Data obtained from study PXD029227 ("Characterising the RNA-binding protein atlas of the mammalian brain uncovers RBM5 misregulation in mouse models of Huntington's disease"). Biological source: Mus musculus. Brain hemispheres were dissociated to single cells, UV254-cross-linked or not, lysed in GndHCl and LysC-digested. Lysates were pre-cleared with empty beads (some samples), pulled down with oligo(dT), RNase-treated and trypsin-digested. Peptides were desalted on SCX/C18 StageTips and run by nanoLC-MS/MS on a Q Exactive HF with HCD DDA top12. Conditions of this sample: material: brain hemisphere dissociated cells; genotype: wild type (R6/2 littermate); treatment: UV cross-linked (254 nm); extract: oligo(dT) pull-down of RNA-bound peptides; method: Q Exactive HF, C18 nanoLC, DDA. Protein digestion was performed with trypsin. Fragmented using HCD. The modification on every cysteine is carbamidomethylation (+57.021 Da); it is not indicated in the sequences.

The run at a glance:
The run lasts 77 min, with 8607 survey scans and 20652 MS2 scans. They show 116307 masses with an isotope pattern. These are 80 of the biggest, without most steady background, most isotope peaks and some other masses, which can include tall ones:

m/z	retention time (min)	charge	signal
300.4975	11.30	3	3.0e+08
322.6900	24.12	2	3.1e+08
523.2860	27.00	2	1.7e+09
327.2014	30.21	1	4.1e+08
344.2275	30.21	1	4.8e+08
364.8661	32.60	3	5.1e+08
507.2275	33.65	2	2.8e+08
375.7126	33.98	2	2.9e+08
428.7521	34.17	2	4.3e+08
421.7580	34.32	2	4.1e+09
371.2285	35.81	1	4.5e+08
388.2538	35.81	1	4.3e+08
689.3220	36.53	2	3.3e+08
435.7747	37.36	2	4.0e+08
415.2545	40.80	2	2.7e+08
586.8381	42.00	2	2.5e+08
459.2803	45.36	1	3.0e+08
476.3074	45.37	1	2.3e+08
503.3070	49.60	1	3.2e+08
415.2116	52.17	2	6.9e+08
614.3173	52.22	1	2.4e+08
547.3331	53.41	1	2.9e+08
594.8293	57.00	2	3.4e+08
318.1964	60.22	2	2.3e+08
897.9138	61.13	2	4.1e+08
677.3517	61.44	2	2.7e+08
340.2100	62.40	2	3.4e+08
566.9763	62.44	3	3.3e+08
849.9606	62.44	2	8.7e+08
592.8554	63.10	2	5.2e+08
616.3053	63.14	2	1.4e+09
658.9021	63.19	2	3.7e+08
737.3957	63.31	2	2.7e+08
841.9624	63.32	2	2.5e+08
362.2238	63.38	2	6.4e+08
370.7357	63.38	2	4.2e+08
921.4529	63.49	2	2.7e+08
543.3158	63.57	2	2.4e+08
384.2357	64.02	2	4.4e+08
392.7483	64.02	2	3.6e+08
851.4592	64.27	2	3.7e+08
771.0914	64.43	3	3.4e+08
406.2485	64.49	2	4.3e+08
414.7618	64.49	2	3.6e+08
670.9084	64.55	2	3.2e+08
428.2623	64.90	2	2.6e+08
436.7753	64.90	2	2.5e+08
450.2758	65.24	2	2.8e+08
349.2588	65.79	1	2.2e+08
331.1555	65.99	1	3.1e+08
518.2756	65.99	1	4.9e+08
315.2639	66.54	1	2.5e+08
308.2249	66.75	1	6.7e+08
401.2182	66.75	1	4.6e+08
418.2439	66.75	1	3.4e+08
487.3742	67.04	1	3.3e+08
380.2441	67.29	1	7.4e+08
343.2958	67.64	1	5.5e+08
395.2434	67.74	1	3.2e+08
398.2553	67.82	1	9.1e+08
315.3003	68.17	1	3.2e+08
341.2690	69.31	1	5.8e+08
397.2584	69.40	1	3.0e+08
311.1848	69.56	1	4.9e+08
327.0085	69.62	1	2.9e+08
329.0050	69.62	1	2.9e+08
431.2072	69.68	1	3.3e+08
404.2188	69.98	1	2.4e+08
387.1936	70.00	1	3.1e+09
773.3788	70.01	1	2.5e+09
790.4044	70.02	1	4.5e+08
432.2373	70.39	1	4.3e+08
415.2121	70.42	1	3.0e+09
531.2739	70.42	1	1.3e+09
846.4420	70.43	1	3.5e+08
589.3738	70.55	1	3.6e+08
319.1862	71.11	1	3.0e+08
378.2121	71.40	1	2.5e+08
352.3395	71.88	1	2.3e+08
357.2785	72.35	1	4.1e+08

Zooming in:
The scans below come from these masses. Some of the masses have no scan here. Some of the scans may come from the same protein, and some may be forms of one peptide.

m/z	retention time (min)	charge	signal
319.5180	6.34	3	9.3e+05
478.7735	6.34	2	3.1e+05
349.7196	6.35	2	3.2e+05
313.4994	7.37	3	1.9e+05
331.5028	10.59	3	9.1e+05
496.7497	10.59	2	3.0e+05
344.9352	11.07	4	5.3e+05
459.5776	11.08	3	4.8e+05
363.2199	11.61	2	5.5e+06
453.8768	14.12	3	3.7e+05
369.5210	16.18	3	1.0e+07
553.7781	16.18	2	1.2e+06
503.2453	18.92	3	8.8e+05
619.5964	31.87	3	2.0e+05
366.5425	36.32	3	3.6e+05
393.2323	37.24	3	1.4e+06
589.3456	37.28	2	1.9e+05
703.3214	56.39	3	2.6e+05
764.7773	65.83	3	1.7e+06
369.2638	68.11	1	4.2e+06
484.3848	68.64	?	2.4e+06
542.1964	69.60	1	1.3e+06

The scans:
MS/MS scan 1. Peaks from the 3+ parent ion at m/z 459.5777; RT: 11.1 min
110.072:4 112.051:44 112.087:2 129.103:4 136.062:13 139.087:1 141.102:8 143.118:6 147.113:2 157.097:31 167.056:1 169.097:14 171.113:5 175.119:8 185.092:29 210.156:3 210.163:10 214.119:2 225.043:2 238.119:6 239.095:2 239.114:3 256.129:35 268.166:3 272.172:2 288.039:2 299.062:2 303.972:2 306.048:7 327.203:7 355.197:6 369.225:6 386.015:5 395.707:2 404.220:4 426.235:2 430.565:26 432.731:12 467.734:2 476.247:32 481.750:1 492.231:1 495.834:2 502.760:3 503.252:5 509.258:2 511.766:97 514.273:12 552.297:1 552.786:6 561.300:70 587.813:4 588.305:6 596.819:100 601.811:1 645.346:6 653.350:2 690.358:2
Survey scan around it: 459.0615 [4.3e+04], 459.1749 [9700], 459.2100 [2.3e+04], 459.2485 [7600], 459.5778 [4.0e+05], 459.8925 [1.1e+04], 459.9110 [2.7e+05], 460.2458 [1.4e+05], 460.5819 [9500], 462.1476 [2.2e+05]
Annotation:
- y1+ +R, 175.12
- y6+, 514.27
- y8++ +HR, 404.22
- y9++ +G, 432.73
- y10++ +S, 476.25
- y11++ +A, 511.77
- y12++ +V, 561.30
- y13++ +A, 596.82
- y14++ +P, 645.35
- y14+++, 430.57
- b2+ +SP, 185.09
- b3+ +A, 256.13
- b4+ +V, 355.20
- b5+ +A, 426.24
- b14++, 601.81
- y7-NH3+, 653.35
- y8-NH3++, 395.71
- y10-NH3++, 467.73
- y11-H2O++, 502.76
- y11-NH3++, 503.25
- y12-H2O++, 552.30
- y12-NH3++, 552.79
- y13-H2O++, 587.81
- y13-NH3++, 588.31
- b3-H2O+, 238.12
- a2+, 157.10
- a4+, 327.20
- internal-PA-CO, 141.10
- internal-AV-CO, 143.12
- internal-PA, 169.10
- internal-AV, 171.11
- internal-PAV, 268.17
- imm H, 110.07
- imm R-NH3, 112.09
Candidate peptides:
#1 SPAVASGHRPGAGGR	0.99
Protein: Intracellular hyaluronan-binding protein 4 (Habp4, Q9JKS5)

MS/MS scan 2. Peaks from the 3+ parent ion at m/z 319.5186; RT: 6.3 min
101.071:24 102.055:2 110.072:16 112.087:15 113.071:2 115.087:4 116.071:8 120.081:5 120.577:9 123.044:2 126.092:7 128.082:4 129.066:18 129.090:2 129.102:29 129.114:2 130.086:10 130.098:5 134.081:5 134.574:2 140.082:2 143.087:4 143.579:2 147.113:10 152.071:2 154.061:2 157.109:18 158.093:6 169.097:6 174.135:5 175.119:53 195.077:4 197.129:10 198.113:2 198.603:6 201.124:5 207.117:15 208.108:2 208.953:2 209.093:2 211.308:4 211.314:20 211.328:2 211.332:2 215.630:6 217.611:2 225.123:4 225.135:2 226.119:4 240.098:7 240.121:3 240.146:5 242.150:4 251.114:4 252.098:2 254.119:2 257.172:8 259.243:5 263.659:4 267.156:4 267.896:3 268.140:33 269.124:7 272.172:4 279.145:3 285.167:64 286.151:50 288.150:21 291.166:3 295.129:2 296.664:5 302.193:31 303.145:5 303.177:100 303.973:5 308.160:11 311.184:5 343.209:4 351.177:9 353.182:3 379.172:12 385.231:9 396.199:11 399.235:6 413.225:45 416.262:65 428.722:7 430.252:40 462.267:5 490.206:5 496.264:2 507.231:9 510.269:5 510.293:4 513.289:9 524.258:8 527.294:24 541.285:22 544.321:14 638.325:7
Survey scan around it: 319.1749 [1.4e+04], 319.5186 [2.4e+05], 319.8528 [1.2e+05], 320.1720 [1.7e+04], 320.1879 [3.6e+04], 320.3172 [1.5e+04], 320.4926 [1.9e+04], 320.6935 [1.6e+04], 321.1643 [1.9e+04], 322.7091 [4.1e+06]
Annotation:
- y1+ +R, 175.12
- y2+ +Q, 303.18
- y3+ +L, 416.26
- y4+ +Q, 544.32
- b2+ +RQ, 285.17
- b2++, 143.09
- b3+ +Q, 413.23
- b3++, 207.12
- b4+ +Q, 541.29
- y1-H2O+, 157.11
- y1-NH3+, 158.09
- y2-NH3+, 286.15
- y2-NH3++, 143.58
- y3-NH3+, 399.24
- y4-NH3+, 527.29
- b2-H2O+, 267.16
- b2-NH3+, 268.14
- b2-H2O++, 134.08
- b2-NH3++, 134.57
- b3-NH3+, 396.20
- b3-H2O++, 198.11
- b3-NH3++, 198.60
- b4-NH3+, 524.26
- a1+, 129.11
- a2+, 257.17
- a3+, 385.23
- a4+, 513.29
- internal-QL, 242.15
- imm Q, 101.07
- imm R-NH3, 112.09
Candidate peptides:
#1 RQQQLQR	0.99
Protein: Intracellular hyaluronan-binding protein 4 (Habp4, Q9JKS5)

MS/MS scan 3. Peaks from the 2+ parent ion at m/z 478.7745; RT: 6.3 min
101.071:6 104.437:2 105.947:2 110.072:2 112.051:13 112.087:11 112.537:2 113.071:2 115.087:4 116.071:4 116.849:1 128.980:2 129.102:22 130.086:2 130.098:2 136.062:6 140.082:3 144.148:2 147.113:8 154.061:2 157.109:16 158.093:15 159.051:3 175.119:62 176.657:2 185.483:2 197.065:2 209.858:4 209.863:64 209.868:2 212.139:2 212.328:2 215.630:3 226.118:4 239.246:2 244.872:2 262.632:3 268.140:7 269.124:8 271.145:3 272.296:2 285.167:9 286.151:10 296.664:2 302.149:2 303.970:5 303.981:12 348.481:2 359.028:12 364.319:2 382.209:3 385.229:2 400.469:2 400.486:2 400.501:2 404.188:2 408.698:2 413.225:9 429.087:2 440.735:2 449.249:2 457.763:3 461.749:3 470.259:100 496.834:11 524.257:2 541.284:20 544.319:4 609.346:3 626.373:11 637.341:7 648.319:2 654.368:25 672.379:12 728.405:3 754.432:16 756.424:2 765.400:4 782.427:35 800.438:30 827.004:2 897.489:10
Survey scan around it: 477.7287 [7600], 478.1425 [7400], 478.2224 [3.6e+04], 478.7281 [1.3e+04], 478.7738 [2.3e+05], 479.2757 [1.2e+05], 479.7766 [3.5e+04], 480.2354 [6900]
Same neutral mass as scan 2, at another charge and at about the same time. The peaks in common include scan 2's b2+, b3+, b4+, y1+ and y4+.
Annotation:
- y1+ +R, 175.12
- y4+ +QLQ, 544.32
- y5+ +Q, 672.38
- y6+ +Q, 800.44
- b2+ +RQ, 285.17
- b3+ +Q, 413.23
- b4+ +Q, 541.28
- b4++, 271.15
- b5+ +L, 654.37
- b6+ +Q, 782.43
- y1-H2O+, 157.11
- y1-NH3+, 158.09
- y2-NH3+, 286.15
- b2-NH3+, 268.14
- b4-NH3+, 524.26
- b4-NH3++, 262.63
- b5-NH3+, 637.34
- b6-NH3+, 765.40
- a3+, 385.23
- a5+, 626.37
- a6+, 754.43
- precursor-NH3++, 470.26
- imm Q, 101.07
- imm R-NH3, 112.09
Candidate peptides:
#1 RQQQLQR	0.99
Protein: Intracellular hyaluronan-binding protein 4 (Habp4, Q9JKS5)

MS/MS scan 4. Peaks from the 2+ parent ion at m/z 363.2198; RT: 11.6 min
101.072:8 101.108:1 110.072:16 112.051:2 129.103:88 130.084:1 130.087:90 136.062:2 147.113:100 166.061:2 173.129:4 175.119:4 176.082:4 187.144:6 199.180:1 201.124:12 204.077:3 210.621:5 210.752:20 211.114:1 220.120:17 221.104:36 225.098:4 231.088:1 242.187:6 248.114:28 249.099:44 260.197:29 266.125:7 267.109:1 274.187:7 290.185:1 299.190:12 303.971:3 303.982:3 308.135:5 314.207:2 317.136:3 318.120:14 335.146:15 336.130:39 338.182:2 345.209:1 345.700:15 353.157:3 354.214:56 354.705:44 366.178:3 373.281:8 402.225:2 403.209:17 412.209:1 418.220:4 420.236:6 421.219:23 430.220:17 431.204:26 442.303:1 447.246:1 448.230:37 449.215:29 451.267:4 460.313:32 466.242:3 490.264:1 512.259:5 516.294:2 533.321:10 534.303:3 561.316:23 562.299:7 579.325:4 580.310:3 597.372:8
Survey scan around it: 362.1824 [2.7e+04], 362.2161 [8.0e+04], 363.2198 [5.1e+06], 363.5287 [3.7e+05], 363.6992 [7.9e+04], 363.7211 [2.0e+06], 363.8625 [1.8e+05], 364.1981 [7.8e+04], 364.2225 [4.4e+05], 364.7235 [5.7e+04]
Annotation:
- y1+ +K, 147.11
- y2+ +I, 260.20
- y3+ +L, 373.28
- y4+ +S, 460.31
- y5+ +H, 597.37
- y5++, 299.19
- b3+ +AGH, 266.13
- b4+ +S, 353.16
- b5+ +L, 466.24
- b6+ +I, 579.33
- y1-H2O+, 129.10
- y1-NH3+, 130.09
- y2-H2O+, 242.19
- y4-H2O+, 442.30
- y5-H2O++, 290.19
- b3-H2O+, 248.11
- b4-H2O+, 335.15
- b5-H2O+, 448.23
- b6-H2O+, 561.32
- a2+, 101.07
- precursor-H2O++, 354.21
- precursor-NH3++, 354.71
- internal-SL-CO, 173.13
- internal-SL, 201.12
- internal-HS, 225.10
- internal-SLI, 314.21
- internal-HSL, 338.18
- internal-HSLI, 451.27
- imm K, 101.11
- imm H, 110.07
Candidate peptides:
#1 AGHSLIK	0.99
Protein: Unconventional myosin-Ib (Myo1b, P46735)

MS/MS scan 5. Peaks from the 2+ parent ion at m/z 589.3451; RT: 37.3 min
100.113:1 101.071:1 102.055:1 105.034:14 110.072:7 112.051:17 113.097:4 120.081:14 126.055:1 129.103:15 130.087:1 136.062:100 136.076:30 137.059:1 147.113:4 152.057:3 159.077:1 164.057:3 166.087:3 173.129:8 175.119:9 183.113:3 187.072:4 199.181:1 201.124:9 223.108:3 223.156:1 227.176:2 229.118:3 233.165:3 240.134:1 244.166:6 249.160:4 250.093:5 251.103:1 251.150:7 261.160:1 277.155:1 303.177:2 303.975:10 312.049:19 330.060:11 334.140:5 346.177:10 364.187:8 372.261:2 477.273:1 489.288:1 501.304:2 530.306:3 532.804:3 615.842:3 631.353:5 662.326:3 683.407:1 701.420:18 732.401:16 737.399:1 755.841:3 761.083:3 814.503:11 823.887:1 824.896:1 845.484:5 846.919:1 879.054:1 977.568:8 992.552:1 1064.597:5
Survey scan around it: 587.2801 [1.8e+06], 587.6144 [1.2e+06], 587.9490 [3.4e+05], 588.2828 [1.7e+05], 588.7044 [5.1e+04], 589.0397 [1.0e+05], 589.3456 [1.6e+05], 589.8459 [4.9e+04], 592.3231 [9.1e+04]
Annotation:
- y1+ +K, 147.11
- y2+ +P, 244.17
- y3+ +K, 372.26
- y4+ +E, 501.30
- y6+ +LS, 701.42
- y7+ +L, 814.50
- y8+ +Y, 977.57
- y8++, 489.29
- y9+ +S, 1064.60
- y9++, 532.80
- b2+ +LS, 201.12
- b3+ +Y, 364.19
- b4+ +L, 477.27
- y1-H2O+, 129.10
- y1-NH3+, 130.09
- y6-H2O+, 683.41
- b2-H2O+, 183.11
- b3-H2O+, 346.18
- a2+, 173.13
- imm E, 102.06
- imm Y, 136.08
Candidate peptides:
#1 LSYLLSEKPK	0.99
Protein: FAST kinase domain-containing protein 4 (Tbrg4, Q91YM4)

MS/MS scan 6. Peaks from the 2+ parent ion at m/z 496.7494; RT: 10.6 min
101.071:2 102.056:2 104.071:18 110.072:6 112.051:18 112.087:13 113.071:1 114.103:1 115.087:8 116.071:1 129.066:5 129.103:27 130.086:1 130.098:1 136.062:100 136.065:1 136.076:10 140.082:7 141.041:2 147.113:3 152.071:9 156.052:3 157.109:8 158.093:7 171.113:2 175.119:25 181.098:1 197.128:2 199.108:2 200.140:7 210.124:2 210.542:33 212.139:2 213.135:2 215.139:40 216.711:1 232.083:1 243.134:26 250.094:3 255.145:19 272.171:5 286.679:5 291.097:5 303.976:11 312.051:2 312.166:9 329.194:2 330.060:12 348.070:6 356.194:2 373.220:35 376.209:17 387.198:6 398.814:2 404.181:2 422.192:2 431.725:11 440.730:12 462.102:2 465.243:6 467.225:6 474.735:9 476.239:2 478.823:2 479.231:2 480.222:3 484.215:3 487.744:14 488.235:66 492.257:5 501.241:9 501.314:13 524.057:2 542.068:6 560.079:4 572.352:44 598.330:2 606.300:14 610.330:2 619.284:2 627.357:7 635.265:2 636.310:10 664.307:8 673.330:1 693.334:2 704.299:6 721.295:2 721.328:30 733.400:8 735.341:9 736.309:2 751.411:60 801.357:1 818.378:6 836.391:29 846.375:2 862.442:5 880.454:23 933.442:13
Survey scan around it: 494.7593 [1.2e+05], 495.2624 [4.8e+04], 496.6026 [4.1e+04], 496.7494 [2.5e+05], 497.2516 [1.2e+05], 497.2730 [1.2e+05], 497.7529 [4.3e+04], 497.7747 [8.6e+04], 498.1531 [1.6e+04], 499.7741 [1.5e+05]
Annotation:
- y1+ +R, 175.12
- y2+ +P, 272.17
- y3+ +G, 329.19
- y4+ +Y, 492.26
- y5+ +N, 606.30
- y6+ +E, 735.34
- y7+ +T, 836.39
- b3+ +RTE, 387.20
- b4+ +N, 501.24
- b5+ +Y, 664.31
- b6+ +G, 721.33
- b7+ +P, 818.38
- y1-H2O+, 157.11
- y1-NH3+, 158.09
- y2-NH3+, 255.15
- y3-NH3+, 312.17
- b4-NH3+, 484.22
- b6-NH3+, 704.30
- b7-NH3+, 801.36
- a5+, 636.31
- a6+, 693.33
- precursor-H2O++, 487.74
- precursor-NH3++, 488.24
- imm E, 102.06
- imm R-NH3, 112.09
- imm Y, 136.08
Candidate peptides:
#1 RTENYGPR	0.99
Protein: Intracellular hyaluronan-binding protein 4 (Habp4, Q9JKS5)

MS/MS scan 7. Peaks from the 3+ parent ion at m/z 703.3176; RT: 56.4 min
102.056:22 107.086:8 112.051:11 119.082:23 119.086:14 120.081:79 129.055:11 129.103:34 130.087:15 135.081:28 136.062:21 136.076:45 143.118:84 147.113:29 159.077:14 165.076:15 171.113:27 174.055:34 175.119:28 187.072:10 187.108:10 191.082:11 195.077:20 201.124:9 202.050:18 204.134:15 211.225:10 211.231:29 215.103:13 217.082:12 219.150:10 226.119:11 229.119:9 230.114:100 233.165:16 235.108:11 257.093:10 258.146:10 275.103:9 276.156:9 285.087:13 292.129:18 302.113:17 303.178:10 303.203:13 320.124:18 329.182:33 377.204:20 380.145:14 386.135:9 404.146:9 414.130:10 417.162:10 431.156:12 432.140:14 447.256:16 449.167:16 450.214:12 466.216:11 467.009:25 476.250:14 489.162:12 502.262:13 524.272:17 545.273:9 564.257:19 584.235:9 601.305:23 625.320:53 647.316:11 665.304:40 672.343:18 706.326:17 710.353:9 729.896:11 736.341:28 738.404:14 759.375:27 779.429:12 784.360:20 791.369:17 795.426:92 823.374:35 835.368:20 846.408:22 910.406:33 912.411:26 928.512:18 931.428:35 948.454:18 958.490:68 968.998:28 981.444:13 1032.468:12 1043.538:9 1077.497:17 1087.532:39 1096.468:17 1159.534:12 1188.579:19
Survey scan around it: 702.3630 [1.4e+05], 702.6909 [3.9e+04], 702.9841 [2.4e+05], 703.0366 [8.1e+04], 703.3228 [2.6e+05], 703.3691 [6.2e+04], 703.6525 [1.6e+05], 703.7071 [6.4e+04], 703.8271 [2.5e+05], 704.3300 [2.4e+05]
Annotation:
- y1+ +R, 175.12
- y2+ +Q, 303.18
- y3+ +M(+15.99), 450.21
- y4+ +N, 564.26
- y5+ +T, 665.30
- y6+ +A, 736.34
- y7+ +S, 823.37
- y8+ +S, 910.41
- y9+ +A, 981.44
- y10+ +D, 1096.47
- b2+ +TQ, 230.11
- b3+ +V, 329.18
- b4+ +F, 476.25
- b6+ +SF, 710.35
- b8+ +SD, 912.41
- y5-CH4SO+, 601.31
- y6-CH4SO+, 672.34
- y7-CH4SO+, 759.38
- y8-CH4SO+, 846.41
- y10-CH4SO+, 1032.47
- b5-H2O+, 545.27
- internal-SDVD, 417.16
- imm F, 120.08
Candidate peptides:
#1 TQVFSFSDVDASSATNM(+15.99)QR isolated at M+1	0.99
Protein: FAST kinase domain-containing protein 2, mitochondrial (Fastkd2, Q922E6)

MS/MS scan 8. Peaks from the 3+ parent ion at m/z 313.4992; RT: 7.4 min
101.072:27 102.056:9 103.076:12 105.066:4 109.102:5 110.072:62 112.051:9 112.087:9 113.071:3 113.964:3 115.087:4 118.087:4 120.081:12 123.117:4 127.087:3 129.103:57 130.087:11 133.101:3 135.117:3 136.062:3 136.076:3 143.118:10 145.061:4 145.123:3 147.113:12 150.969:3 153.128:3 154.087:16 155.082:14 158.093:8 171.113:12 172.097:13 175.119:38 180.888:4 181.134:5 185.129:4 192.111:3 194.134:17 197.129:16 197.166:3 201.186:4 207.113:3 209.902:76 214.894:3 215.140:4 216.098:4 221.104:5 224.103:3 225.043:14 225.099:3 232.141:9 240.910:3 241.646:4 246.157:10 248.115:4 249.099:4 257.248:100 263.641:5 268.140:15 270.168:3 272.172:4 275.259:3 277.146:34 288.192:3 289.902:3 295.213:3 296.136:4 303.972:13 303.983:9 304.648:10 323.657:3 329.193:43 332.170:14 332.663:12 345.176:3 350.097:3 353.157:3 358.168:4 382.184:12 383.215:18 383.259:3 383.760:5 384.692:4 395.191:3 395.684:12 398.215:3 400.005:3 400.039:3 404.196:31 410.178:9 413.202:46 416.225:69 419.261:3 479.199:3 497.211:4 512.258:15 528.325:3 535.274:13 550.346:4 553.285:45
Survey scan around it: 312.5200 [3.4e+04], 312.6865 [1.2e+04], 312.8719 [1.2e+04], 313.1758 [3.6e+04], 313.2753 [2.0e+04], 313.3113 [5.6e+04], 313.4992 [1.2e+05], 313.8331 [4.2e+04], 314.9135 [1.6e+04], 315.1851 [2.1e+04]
Annotation:
- y1+ +R, 175.12
- y2+ +G, 232.14
- y3+ +P, 329.19
- y4+ +S, 416.23
- y5+ +H, 553.29
- y5++, 277.15
- y7++ +SQ, 384.69
- y8++ +G, 413.20
- b2+ +LG, 171.11
- y1-NH3+, 158.09
- y4-H2O+, 398.22
- y5-H2O+, 535.27
- y5-H2O++, 268.14
- y6-H2O++, 332.17
- y6-NH3++, 332.66
- y8-H2O++, 404.20
- b7-H2O++, 345.18
- a2+, 143.12
- internal-SQH, 353.16
- internal-GSQH, 410.18
- imm Q, 101.07
- imm H, 110.07
- imm R-NH3, 112.09
Candidate peptides:
#1 LGSQHSPGR	0.99
Protein: Abl interactor 1 (Abi1, Q8CBW3)

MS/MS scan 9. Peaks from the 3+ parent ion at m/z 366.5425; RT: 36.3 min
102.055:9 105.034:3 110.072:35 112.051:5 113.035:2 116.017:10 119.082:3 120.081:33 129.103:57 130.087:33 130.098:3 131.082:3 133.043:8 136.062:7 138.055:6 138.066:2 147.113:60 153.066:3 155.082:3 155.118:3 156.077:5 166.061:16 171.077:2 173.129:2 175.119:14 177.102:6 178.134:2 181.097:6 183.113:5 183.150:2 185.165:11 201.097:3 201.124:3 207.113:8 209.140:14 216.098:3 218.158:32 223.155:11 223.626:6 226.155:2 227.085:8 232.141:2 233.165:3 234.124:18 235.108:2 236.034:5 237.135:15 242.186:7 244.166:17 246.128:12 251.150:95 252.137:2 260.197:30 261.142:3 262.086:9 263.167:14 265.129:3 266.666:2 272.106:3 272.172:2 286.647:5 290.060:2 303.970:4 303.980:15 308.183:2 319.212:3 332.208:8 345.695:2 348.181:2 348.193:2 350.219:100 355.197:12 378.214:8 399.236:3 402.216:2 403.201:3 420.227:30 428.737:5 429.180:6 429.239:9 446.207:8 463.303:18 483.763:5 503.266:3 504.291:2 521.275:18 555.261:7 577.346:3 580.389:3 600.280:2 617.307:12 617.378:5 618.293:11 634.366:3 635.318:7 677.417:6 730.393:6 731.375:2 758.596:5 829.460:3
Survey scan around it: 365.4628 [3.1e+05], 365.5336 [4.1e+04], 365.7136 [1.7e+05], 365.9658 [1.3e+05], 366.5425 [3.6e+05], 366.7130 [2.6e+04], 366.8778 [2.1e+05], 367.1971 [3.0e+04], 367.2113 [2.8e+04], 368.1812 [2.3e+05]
Annotation:
- y1+ +K, 147.11
- y2+ +L, 260.20
- y3+ +C, 420.23
- y4+ +T, 521.28
- y4++, 261.14
- y5+ +N, 635.32
- b2+ +LH, 251.15
- b3+ +V, 350.22
- b4+ +L, 463.30
- b5+ +N, 577.35
- y1-H2O+, 129.10
- y1-NH3+, 130.09
- y2-H2O+, 242.19
- y3-H2O+, 402.22
- y3-NH3+, 403.20
- y4-H2O+, 503.27
- y4-H2O++, 252.14
- y5-H2O+, 617.31
- y5-NH3+, 618.29
- y6-H2O+, 730.39
- y6-NH3+, 731.38
- y7-H2O+, 829.46
- y8-H2O++, 483.76
- b3-H2O+, 332.21
- a2+, 223.16
- internal-HV-CO, 209.14
- internal-NT, 216.10
- internal-HV, 237.14
- internal-TC, 262.09
- imm H, 110.07
- imm C(cam), 133.04
Candidate peptides:
#1 LHVLNTCLK	0.99
Protein: FAST kinase domain-containing protein 2, mitochondrial (Fastkd2, Q922E6)

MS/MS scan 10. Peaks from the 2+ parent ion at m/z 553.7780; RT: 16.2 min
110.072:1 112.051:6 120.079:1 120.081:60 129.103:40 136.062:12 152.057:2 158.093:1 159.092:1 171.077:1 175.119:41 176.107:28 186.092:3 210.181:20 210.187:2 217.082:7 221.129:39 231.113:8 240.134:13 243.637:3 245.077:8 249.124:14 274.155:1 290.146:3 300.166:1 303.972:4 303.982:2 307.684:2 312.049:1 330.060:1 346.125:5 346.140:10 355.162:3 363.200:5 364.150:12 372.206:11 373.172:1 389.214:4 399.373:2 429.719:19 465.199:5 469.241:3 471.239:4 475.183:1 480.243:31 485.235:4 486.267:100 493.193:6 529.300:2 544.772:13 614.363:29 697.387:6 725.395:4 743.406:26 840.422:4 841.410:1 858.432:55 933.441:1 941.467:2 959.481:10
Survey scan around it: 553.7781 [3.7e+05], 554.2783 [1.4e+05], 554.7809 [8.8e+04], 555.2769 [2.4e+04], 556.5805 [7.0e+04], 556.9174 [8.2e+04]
Annotation:
- y1+ +R, 175.12
- y2+ +D, 290.15
- y3+ +V, 389.21
- y4+ +P, 486.27
- y4++, 243.64
- y5+ +K, 614.36
- y5++, 307.68
- y6+ +E, 743.41
- y6++, 372.21
- y7+ +D, 858.43
- y7++, 429.72
- y8+ +T, 959.48
- y8++, 480.24
- b2+ +FT, 249.12
- b3+ +D, 364.15
- b4+ +E, 493.19
- y1-NH3+, 158.09
- y4-NH3+, 469.24
- y6-H2O+, 725.40
- y6-H2O++, 363.20
- y7-H2O+, 840.42
- y7-NH3+, 841.41
- y8-H2O+, 941.47
- y8-H2O++, 471.24
- b2-H2O+, 231.11
- b3-H2O+, 346.14
- b4-H2O+, 475.18
- a2+, 221.13
- a4+, 465.20
- precursor-H2O++, 544.77
- internal-TD, 217.08
- internal-DE, 245.08
- internal-TDE, 346.13
- internal-DEK-H2O, 355.16
- internal-DEK, 373.17
- imm F, 120.08
Candidate peptides:
#1 FTDEKPVDR	0.99
Protein: Intracellular hyaluronan-binding protein 4 (Habp4, Q9JKS5)

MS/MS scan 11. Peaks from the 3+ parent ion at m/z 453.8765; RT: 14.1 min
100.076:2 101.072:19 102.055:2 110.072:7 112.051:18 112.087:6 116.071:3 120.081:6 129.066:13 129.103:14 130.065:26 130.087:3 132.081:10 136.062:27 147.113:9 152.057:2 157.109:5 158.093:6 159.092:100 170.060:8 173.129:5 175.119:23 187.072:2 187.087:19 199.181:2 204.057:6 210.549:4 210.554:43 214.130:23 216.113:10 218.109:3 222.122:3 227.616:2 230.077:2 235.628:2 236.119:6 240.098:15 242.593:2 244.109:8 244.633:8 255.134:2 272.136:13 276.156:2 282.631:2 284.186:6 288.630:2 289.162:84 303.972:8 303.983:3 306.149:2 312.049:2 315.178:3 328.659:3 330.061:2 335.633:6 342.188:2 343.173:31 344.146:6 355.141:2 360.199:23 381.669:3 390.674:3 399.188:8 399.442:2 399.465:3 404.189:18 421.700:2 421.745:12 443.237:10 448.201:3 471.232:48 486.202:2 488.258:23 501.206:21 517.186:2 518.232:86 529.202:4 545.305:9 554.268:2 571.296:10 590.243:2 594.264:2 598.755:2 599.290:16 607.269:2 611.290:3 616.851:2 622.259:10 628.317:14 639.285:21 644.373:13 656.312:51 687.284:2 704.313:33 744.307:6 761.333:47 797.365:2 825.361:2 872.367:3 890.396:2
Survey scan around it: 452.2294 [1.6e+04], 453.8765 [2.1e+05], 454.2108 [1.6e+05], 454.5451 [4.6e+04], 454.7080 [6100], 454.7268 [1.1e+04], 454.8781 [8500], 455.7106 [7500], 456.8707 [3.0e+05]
Annotation:
- y1+ +R, 175.12
- y2+ +N, 289.16
- y3+ +D, 404.19
- y4+ +N, 518.23
- y5+ +W, 704.31
- y6+ +G, 761.33
- b2+ +RG, 214.13
- b3+ +E, 343.17
- b4+ +Q, 471.23
- b4++, 236.12
- b5+ +Q, 599.29
- b6+ +G, 656.31
- b6++, 328.66
- b7++ +W, 421.70
- y1-H2O+, 157.11
- y1-NH3+, 158.09
- y2-NH3+, 272.14
- y4-NH3+, 501.21
- y5-NH3+, 687.28
- y5-NH3++, 344.15
- y6-NH3+, 744.31
- y7-NH3+, 872.37
- b6-NH3+, 639.29
- b7-NH3+, 825.36
- a3+, 315.18
- a4+, 443.24
- a5+, 571.30
- a6+, 628.32
- precursor-NH3+++, 448.20
- internal-GE, 187.07
- internal-GW-CO, 216.11
- internal-ND, 230.08
- internal-GW, 244.11
- imm Q, 101.07
- imm E, 102.06
- imm R-NH3, 112.09
- imm W, 159.09
Candidate peptides:
#1 RGEQQGWNDNR	0.99
Protein: Intracellular hyaluronan-binding protein 4 (Habp4, Q9JKS5)

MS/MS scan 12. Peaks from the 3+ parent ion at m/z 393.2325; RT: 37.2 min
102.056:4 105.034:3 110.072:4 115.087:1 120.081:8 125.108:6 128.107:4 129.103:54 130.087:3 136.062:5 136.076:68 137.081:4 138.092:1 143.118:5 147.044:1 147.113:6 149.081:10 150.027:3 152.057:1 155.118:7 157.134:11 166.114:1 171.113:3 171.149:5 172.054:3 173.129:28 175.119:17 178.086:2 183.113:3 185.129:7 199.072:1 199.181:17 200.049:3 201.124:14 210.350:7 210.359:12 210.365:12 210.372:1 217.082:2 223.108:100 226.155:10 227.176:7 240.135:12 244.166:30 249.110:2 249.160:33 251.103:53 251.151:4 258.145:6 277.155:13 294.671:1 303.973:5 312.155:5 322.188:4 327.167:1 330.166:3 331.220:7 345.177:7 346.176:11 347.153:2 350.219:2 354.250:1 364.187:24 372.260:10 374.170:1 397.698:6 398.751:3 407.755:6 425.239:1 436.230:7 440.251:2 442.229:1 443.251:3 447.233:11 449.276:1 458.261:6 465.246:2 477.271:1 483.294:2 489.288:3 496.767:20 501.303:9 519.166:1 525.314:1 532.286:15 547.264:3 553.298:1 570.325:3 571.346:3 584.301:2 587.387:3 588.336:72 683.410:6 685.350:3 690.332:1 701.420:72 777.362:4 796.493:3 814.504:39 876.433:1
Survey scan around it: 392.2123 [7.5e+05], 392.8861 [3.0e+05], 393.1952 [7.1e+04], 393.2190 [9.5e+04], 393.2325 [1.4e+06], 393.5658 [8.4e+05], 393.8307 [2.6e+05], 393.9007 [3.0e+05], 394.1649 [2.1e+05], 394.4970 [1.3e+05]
Same neutral mass as scan 5, in a different charge state and at about the same time. The peaks in common include scan 5's b4+, y1+, y2+, y3+, y4+, y6+, y7+ and y8++.
Annotation:
- y1+ +K, 147.11
- y2+ +P, 244.17
- y3+ +K, 372.26
- y4+ +E, 501.30
- y5+ +S, 588.34
- y5++, 294.67
- y6+ +L, 701.42
- y7+ +L, 814.50
- y7++, 407.76
- y8++ +Y, 489.29
- b2+ +LS, 201.12
- b3+ +Y, 364.19
- b4+ +L, 477.27
- y1-H2O+, 129.10
- y1-NH3+, 130.09
- y2-H2O+, 226.16
- y3-H2O+, 354.25
- y4-H2O+, 483.29
- y5-H2O+, 570.33
- y6-H2O+, 683.41
- y7-H2O+, 796.49
- y7-H2O++, 398.75
- b2-H2O+, 183.11
- b3-H2O+, 346.18
- a2+, 173.13
- a4+, 449.28
- internal-SE-H2O, 199.07
- internal-LL-CO, 199.18
- internal-SE, 217.08
- internal-SY-CO, 223.11
- internal-LL, 227.18
- internal-EK-H2O, 240.14
- internal-YL-CO, 249.16
- internal-SY, 251.10
- internal-EK, 258.15
- internal-YL, 277.16
- internal-LSE-H2O, 312.16
- internal-SEK-H2O, 327.17
- internal-LSE, 330.17
- internal-SEK, 345.18
- internal-SEKP, 442.23
- internal-LLSE, 443.25
- internal-LSEK, 458.26
- imm E, 102.06
- imm Y, 136.08
- imm Y iso1, 137.08
Candidate peptides:
#1 LSYLLSEKPK	0.99
Protein: FAST kinase domain-containing protein 4 (Tbrg4, Q91YM4)

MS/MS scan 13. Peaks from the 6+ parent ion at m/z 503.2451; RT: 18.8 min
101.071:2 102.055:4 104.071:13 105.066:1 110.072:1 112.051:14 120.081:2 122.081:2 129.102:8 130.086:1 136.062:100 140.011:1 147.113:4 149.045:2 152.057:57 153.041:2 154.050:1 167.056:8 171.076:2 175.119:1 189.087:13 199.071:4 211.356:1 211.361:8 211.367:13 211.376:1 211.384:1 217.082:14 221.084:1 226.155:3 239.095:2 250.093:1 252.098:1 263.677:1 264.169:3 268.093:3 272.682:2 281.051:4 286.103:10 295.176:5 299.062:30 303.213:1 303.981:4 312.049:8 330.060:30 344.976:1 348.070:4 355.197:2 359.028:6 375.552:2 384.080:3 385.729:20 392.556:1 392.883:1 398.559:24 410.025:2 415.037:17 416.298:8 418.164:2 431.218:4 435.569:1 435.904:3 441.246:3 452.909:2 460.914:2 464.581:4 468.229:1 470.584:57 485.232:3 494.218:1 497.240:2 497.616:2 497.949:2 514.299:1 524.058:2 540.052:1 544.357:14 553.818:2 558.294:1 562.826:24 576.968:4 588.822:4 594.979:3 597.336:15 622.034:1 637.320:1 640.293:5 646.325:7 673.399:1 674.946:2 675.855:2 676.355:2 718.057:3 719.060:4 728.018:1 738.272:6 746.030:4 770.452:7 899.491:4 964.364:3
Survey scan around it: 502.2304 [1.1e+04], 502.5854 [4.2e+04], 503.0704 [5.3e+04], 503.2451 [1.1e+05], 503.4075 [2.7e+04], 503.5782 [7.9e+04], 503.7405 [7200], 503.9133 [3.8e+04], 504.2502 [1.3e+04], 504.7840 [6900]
Annotation: none made
Candidate peptides: unassigned

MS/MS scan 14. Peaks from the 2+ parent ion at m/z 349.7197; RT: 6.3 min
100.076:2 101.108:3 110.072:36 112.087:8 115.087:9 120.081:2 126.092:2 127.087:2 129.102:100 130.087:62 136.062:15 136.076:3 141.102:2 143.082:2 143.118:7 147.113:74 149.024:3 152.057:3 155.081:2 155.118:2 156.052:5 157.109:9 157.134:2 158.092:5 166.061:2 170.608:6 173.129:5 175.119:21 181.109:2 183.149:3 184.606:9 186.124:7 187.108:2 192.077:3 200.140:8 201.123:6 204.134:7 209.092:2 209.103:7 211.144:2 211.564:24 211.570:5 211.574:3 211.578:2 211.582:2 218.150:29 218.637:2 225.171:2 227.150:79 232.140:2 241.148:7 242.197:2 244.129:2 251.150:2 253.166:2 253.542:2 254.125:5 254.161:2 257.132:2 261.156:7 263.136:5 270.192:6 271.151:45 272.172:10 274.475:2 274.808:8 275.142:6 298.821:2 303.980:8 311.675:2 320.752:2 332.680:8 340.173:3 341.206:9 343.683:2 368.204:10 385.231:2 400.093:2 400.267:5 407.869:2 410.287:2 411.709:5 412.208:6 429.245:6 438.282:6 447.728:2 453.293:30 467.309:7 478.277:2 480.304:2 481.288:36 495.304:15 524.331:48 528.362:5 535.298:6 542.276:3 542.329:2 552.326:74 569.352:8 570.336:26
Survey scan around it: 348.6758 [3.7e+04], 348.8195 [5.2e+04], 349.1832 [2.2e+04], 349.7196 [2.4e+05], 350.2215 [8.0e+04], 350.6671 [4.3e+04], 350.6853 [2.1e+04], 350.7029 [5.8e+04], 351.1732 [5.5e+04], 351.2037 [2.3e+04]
Annotation:
- y1+ +K, 147.11
- y2+ +G, 204.13
- y3+ +G, 261.16
- y5+ +PA, 429.25
- y6+ +L, 542.33
- b2+ +RL, 270.19
- b4+ +PA, 438.28
- b5+ +G, 495.30
- b6+ +G, 552.33
- y1-H2O+, 129.10
- y1-NH3+, 130.09
- y2-H2O+, 186.12
- y2-NH3+, 187.11
- y3-NH3+, 244.13
- b2-NH3+, 253.17
- b5-NH3+, 478.28
- b6-NH3+, 535.30
- a2+, 242.20
- a4+, 410.29
- a5+, 467.31
- a6+, 524.33
- precursor-NH3++, 341.21
- imm K, 101.11
- imm R-NH3, 112.09
Candidate peptides:
#1 RLPAGGK	0.99
Protein: Isoform 2 of Synaptotagmin-7 (Syt7, Q9R0N7-2) (or a close relative)

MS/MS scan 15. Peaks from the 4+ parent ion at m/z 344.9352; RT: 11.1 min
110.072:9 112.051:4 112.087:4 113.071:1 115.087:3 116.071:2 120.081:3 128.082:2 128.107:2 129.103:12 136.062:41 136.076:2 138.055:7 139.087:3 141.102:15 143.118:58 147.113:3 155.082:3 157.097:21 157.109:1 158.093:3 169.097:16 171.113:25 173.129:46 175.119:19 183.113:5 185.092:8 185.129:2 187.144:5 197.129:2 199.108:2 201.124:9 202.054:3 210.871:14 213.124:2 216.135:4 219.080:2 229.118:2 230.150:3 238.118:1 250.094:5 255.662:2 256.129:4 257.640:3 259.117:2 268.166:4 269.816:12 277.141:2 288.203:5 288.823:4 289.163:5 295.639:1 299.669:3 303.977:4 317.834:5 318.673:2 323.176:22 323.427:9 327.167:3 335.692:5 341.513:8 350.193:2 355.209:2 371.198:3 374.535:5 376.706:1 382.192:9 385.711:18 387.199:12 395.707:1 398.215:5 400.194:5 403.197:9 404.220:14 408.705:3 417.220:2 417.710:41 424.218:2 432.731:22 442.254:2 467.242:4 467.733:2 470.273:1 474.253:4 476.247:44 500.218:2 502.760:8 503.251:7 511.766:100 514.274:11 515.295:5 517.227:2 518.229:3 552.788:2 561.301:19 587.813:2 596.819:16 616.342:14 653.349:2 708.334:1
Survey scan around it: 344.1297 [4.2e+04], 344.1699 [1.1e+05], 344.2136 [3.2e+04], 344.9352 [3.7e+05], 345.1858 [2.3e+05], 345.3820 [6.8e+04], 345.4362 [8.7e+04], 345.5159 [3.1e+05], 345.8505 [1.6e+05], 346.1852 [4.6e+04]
Same neutral mass as scan 1, at another charge and at about the same time. Recurring here: scan 1's y1+, y6+, y8++, y9++, y10++, y11++, y12++ and y13++.
Annotation:
- y1+ +R, 175.12
- y3+ +GG, 289.16
- y5+ +GA, 417.22
- y6+ +P, 514.27
- y6++, 257.64
- y7++ +R, 335.69
- y8++ +H, 404.22
- y8+++, 269.82
- y9++ +G, 432.73
- y9+++, 288.82
- y10++ +S, 476.25
- y10+++, 317.83
- y11++ +A, 511.77
- y11+++, 341.51
- y12++ +V, 561.30
- y12+++, 374.54
- y13++ +A, 596.82
- y13+++, 398.22
- y14++++ +P, 323.18
- b2+ +SP, 185.09
- b3+ +A, 256.13
- y1-H2O+, 157.11
- y1-NH3+, 158.09
- y5-NH3+, 400.19
- y7-NH3+, 653.35
- y8-NH3++, 395.71
- y9-NH3++, 424.22
- y10-H2O++, 467.24
- y10-NH3++, 467.73
- y11-H2O++, 502.76
- y11-NH3++, 503.25
- y12-NH3++, 552.79
- y13-H2O++, 587.81
- b3-H2O+, 238.12
- a2+, 157.10
- internal-PA-CO, 141.10
- internal-AV-CO, 143.12
- internal-PG, 155.08
- internal-PA, 169.10
- internal-AV, 171.11
- internal-PAV, 268.17
- imm H, 110.07
- imm R-NH3, 112.09
- y14++++ iso1, 323.43
Candidate peptides:
#1 SPAVASGHRPGAGGR	0.99
Protein: Intracellular hyaluronan-binding protein 4 (Habp4, Q9JKS5)

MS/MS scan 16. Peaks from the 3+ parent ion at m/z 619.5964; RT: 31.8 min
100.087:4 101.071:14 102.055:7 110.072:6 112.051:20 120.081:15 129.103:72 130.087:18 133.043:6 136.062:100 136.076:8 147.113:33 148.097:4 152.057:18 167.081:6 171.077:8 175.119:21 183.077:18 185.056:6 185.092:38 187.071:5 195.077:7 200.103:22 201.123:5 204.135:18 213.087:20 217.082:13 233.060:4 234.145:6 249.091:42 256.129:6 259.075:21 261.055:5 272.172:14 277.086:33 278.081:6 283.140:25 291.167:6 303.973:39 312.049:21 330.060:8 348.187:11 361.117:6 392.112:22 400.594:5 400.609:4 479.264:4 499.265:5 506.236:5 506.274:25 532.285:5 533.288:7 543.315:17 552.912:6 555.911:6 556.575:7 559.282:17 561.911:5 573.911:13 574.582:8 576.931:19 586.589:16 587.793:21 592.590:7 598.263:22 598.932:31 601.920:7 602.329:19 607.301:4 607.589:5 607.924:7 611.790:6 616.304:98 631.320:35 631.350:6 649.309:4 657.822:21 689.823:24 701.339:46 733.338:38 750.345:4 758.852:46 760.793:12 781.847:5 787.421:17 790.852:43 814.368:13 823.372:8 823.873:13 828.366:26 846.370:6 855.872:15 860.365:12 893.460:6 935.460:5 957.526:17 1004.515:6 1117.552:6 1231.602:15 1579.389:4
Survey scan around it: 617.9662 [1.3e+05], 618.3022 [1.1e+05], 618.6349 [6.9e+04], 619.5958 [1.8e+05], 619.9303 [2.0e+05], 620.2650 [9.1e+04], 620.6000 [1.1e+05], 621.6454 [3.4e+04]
Annotation:
- y1+ +K, 147.11
- y2+ +G, 204.14
- y3+ +S, 291.17
- y4+ +G, 348.19
- y6+ +PW, 631.32
- y7+ +R, 787.42
- y9+ +GI, 957.53
- y9++, 479.26
- y10+ +C, 1117.55
- y10++, 559.28
- y11++ +G, 587.79
- y12+ +G, 1231.60
- y12++, 616.30
- y13++ +M(+15.99), 689.82
- y14++ +S, 733.34
- y15++ +D, 790.85
- b2+ +M(+15.99)E, 277.09
- b3+ +D, 392.11
- y1-H2O+, 129.10
- y1-NH3+, 130.09
- y12-H2O++, 607.30
- y13-CH4SO++, 657.82
- y14-CH4SO++, 701.34
- y15-CH4SO++, 758.85
- y15-H2O++, 781.85
- y16-H2O++, 846.37
- b2-CH4SO+, 213.09
- b2-H2O+, 259.08
- a2+, 249.09
- precursor-CH4SO+++, 598.26
- imm E, 102.06
- imm C(cam), 133.04
Candidate peptides:
#1 M(+15.99)EDSM(+15.99)GGCGIRPWGSGK	0.99
Protein: Intracellular hyaluronan-binding protein 4 (Habp4, Q9JKS5)

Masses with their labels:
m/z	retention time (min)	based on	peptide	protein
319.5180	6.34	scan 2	RQQQLQR	Habp4
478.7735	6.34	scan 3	RQQQLQR	Habp4
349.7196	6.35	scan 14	RLPAGGK	Syt7 (or a close relative)
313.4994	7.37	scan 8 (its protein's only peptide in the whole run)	LGSQHSPGR	Abi1 (rests on one peptide)
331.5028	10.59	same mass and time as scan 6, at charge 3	RTENYGPR	Habp4
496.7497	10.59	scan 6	RTENYGPR	Habp4
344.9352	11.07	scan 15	SPAVASGHRPGAGGR	Habp4
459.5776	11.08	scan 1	SPAVASGHRPGAGGR	Habp4
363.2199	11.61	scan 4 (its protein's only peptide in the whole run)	AGHSLIK	Myo1b (rests on one peptide)
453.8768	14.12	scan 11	RGEQQGWNDNR	Habp4
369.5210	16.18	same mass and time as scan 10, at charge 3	FTDEKPVDR	Habp4
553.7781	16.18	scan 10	FTDEKPVDR	Habp4
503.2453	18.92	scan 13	no label	-
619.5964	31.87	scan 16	M(+15.99)EDSM(+15.99)GGCGIRPWGSGK	Habp4
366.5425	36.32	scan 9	LHVLNTCLK	Fastkd2
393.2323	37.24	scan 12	LSYLLSEKPK	Tbrg4
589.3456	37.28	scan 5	LSYLLSEKPK	Tbrg4
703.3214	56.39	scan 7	TQVFSFSDVDASSATNM(+15.99)QR isolated at M+1	Fastkd2
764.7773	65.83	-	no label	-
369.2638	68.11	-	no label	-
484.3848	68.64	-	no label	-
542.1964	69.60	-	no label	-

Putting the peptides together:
- Scans 1, 2, 3, 6, 10, 11, 15 and 16: 6 peptides of Intracellular hyaluronan-binding protein 4 (Habp4, Q9JKS5). These scans cover residues 49-55, 74-88, 123-133, 166-174, 227-243 and 382-389 of its 411 residues.
- Scans 7 and 9: 2 peptides of FAST kinase domain-containing protein 2, mitochondrial (Fastkd2, Q922E6). These scans cover residues 526-534 and 598-616 of its 689 residues.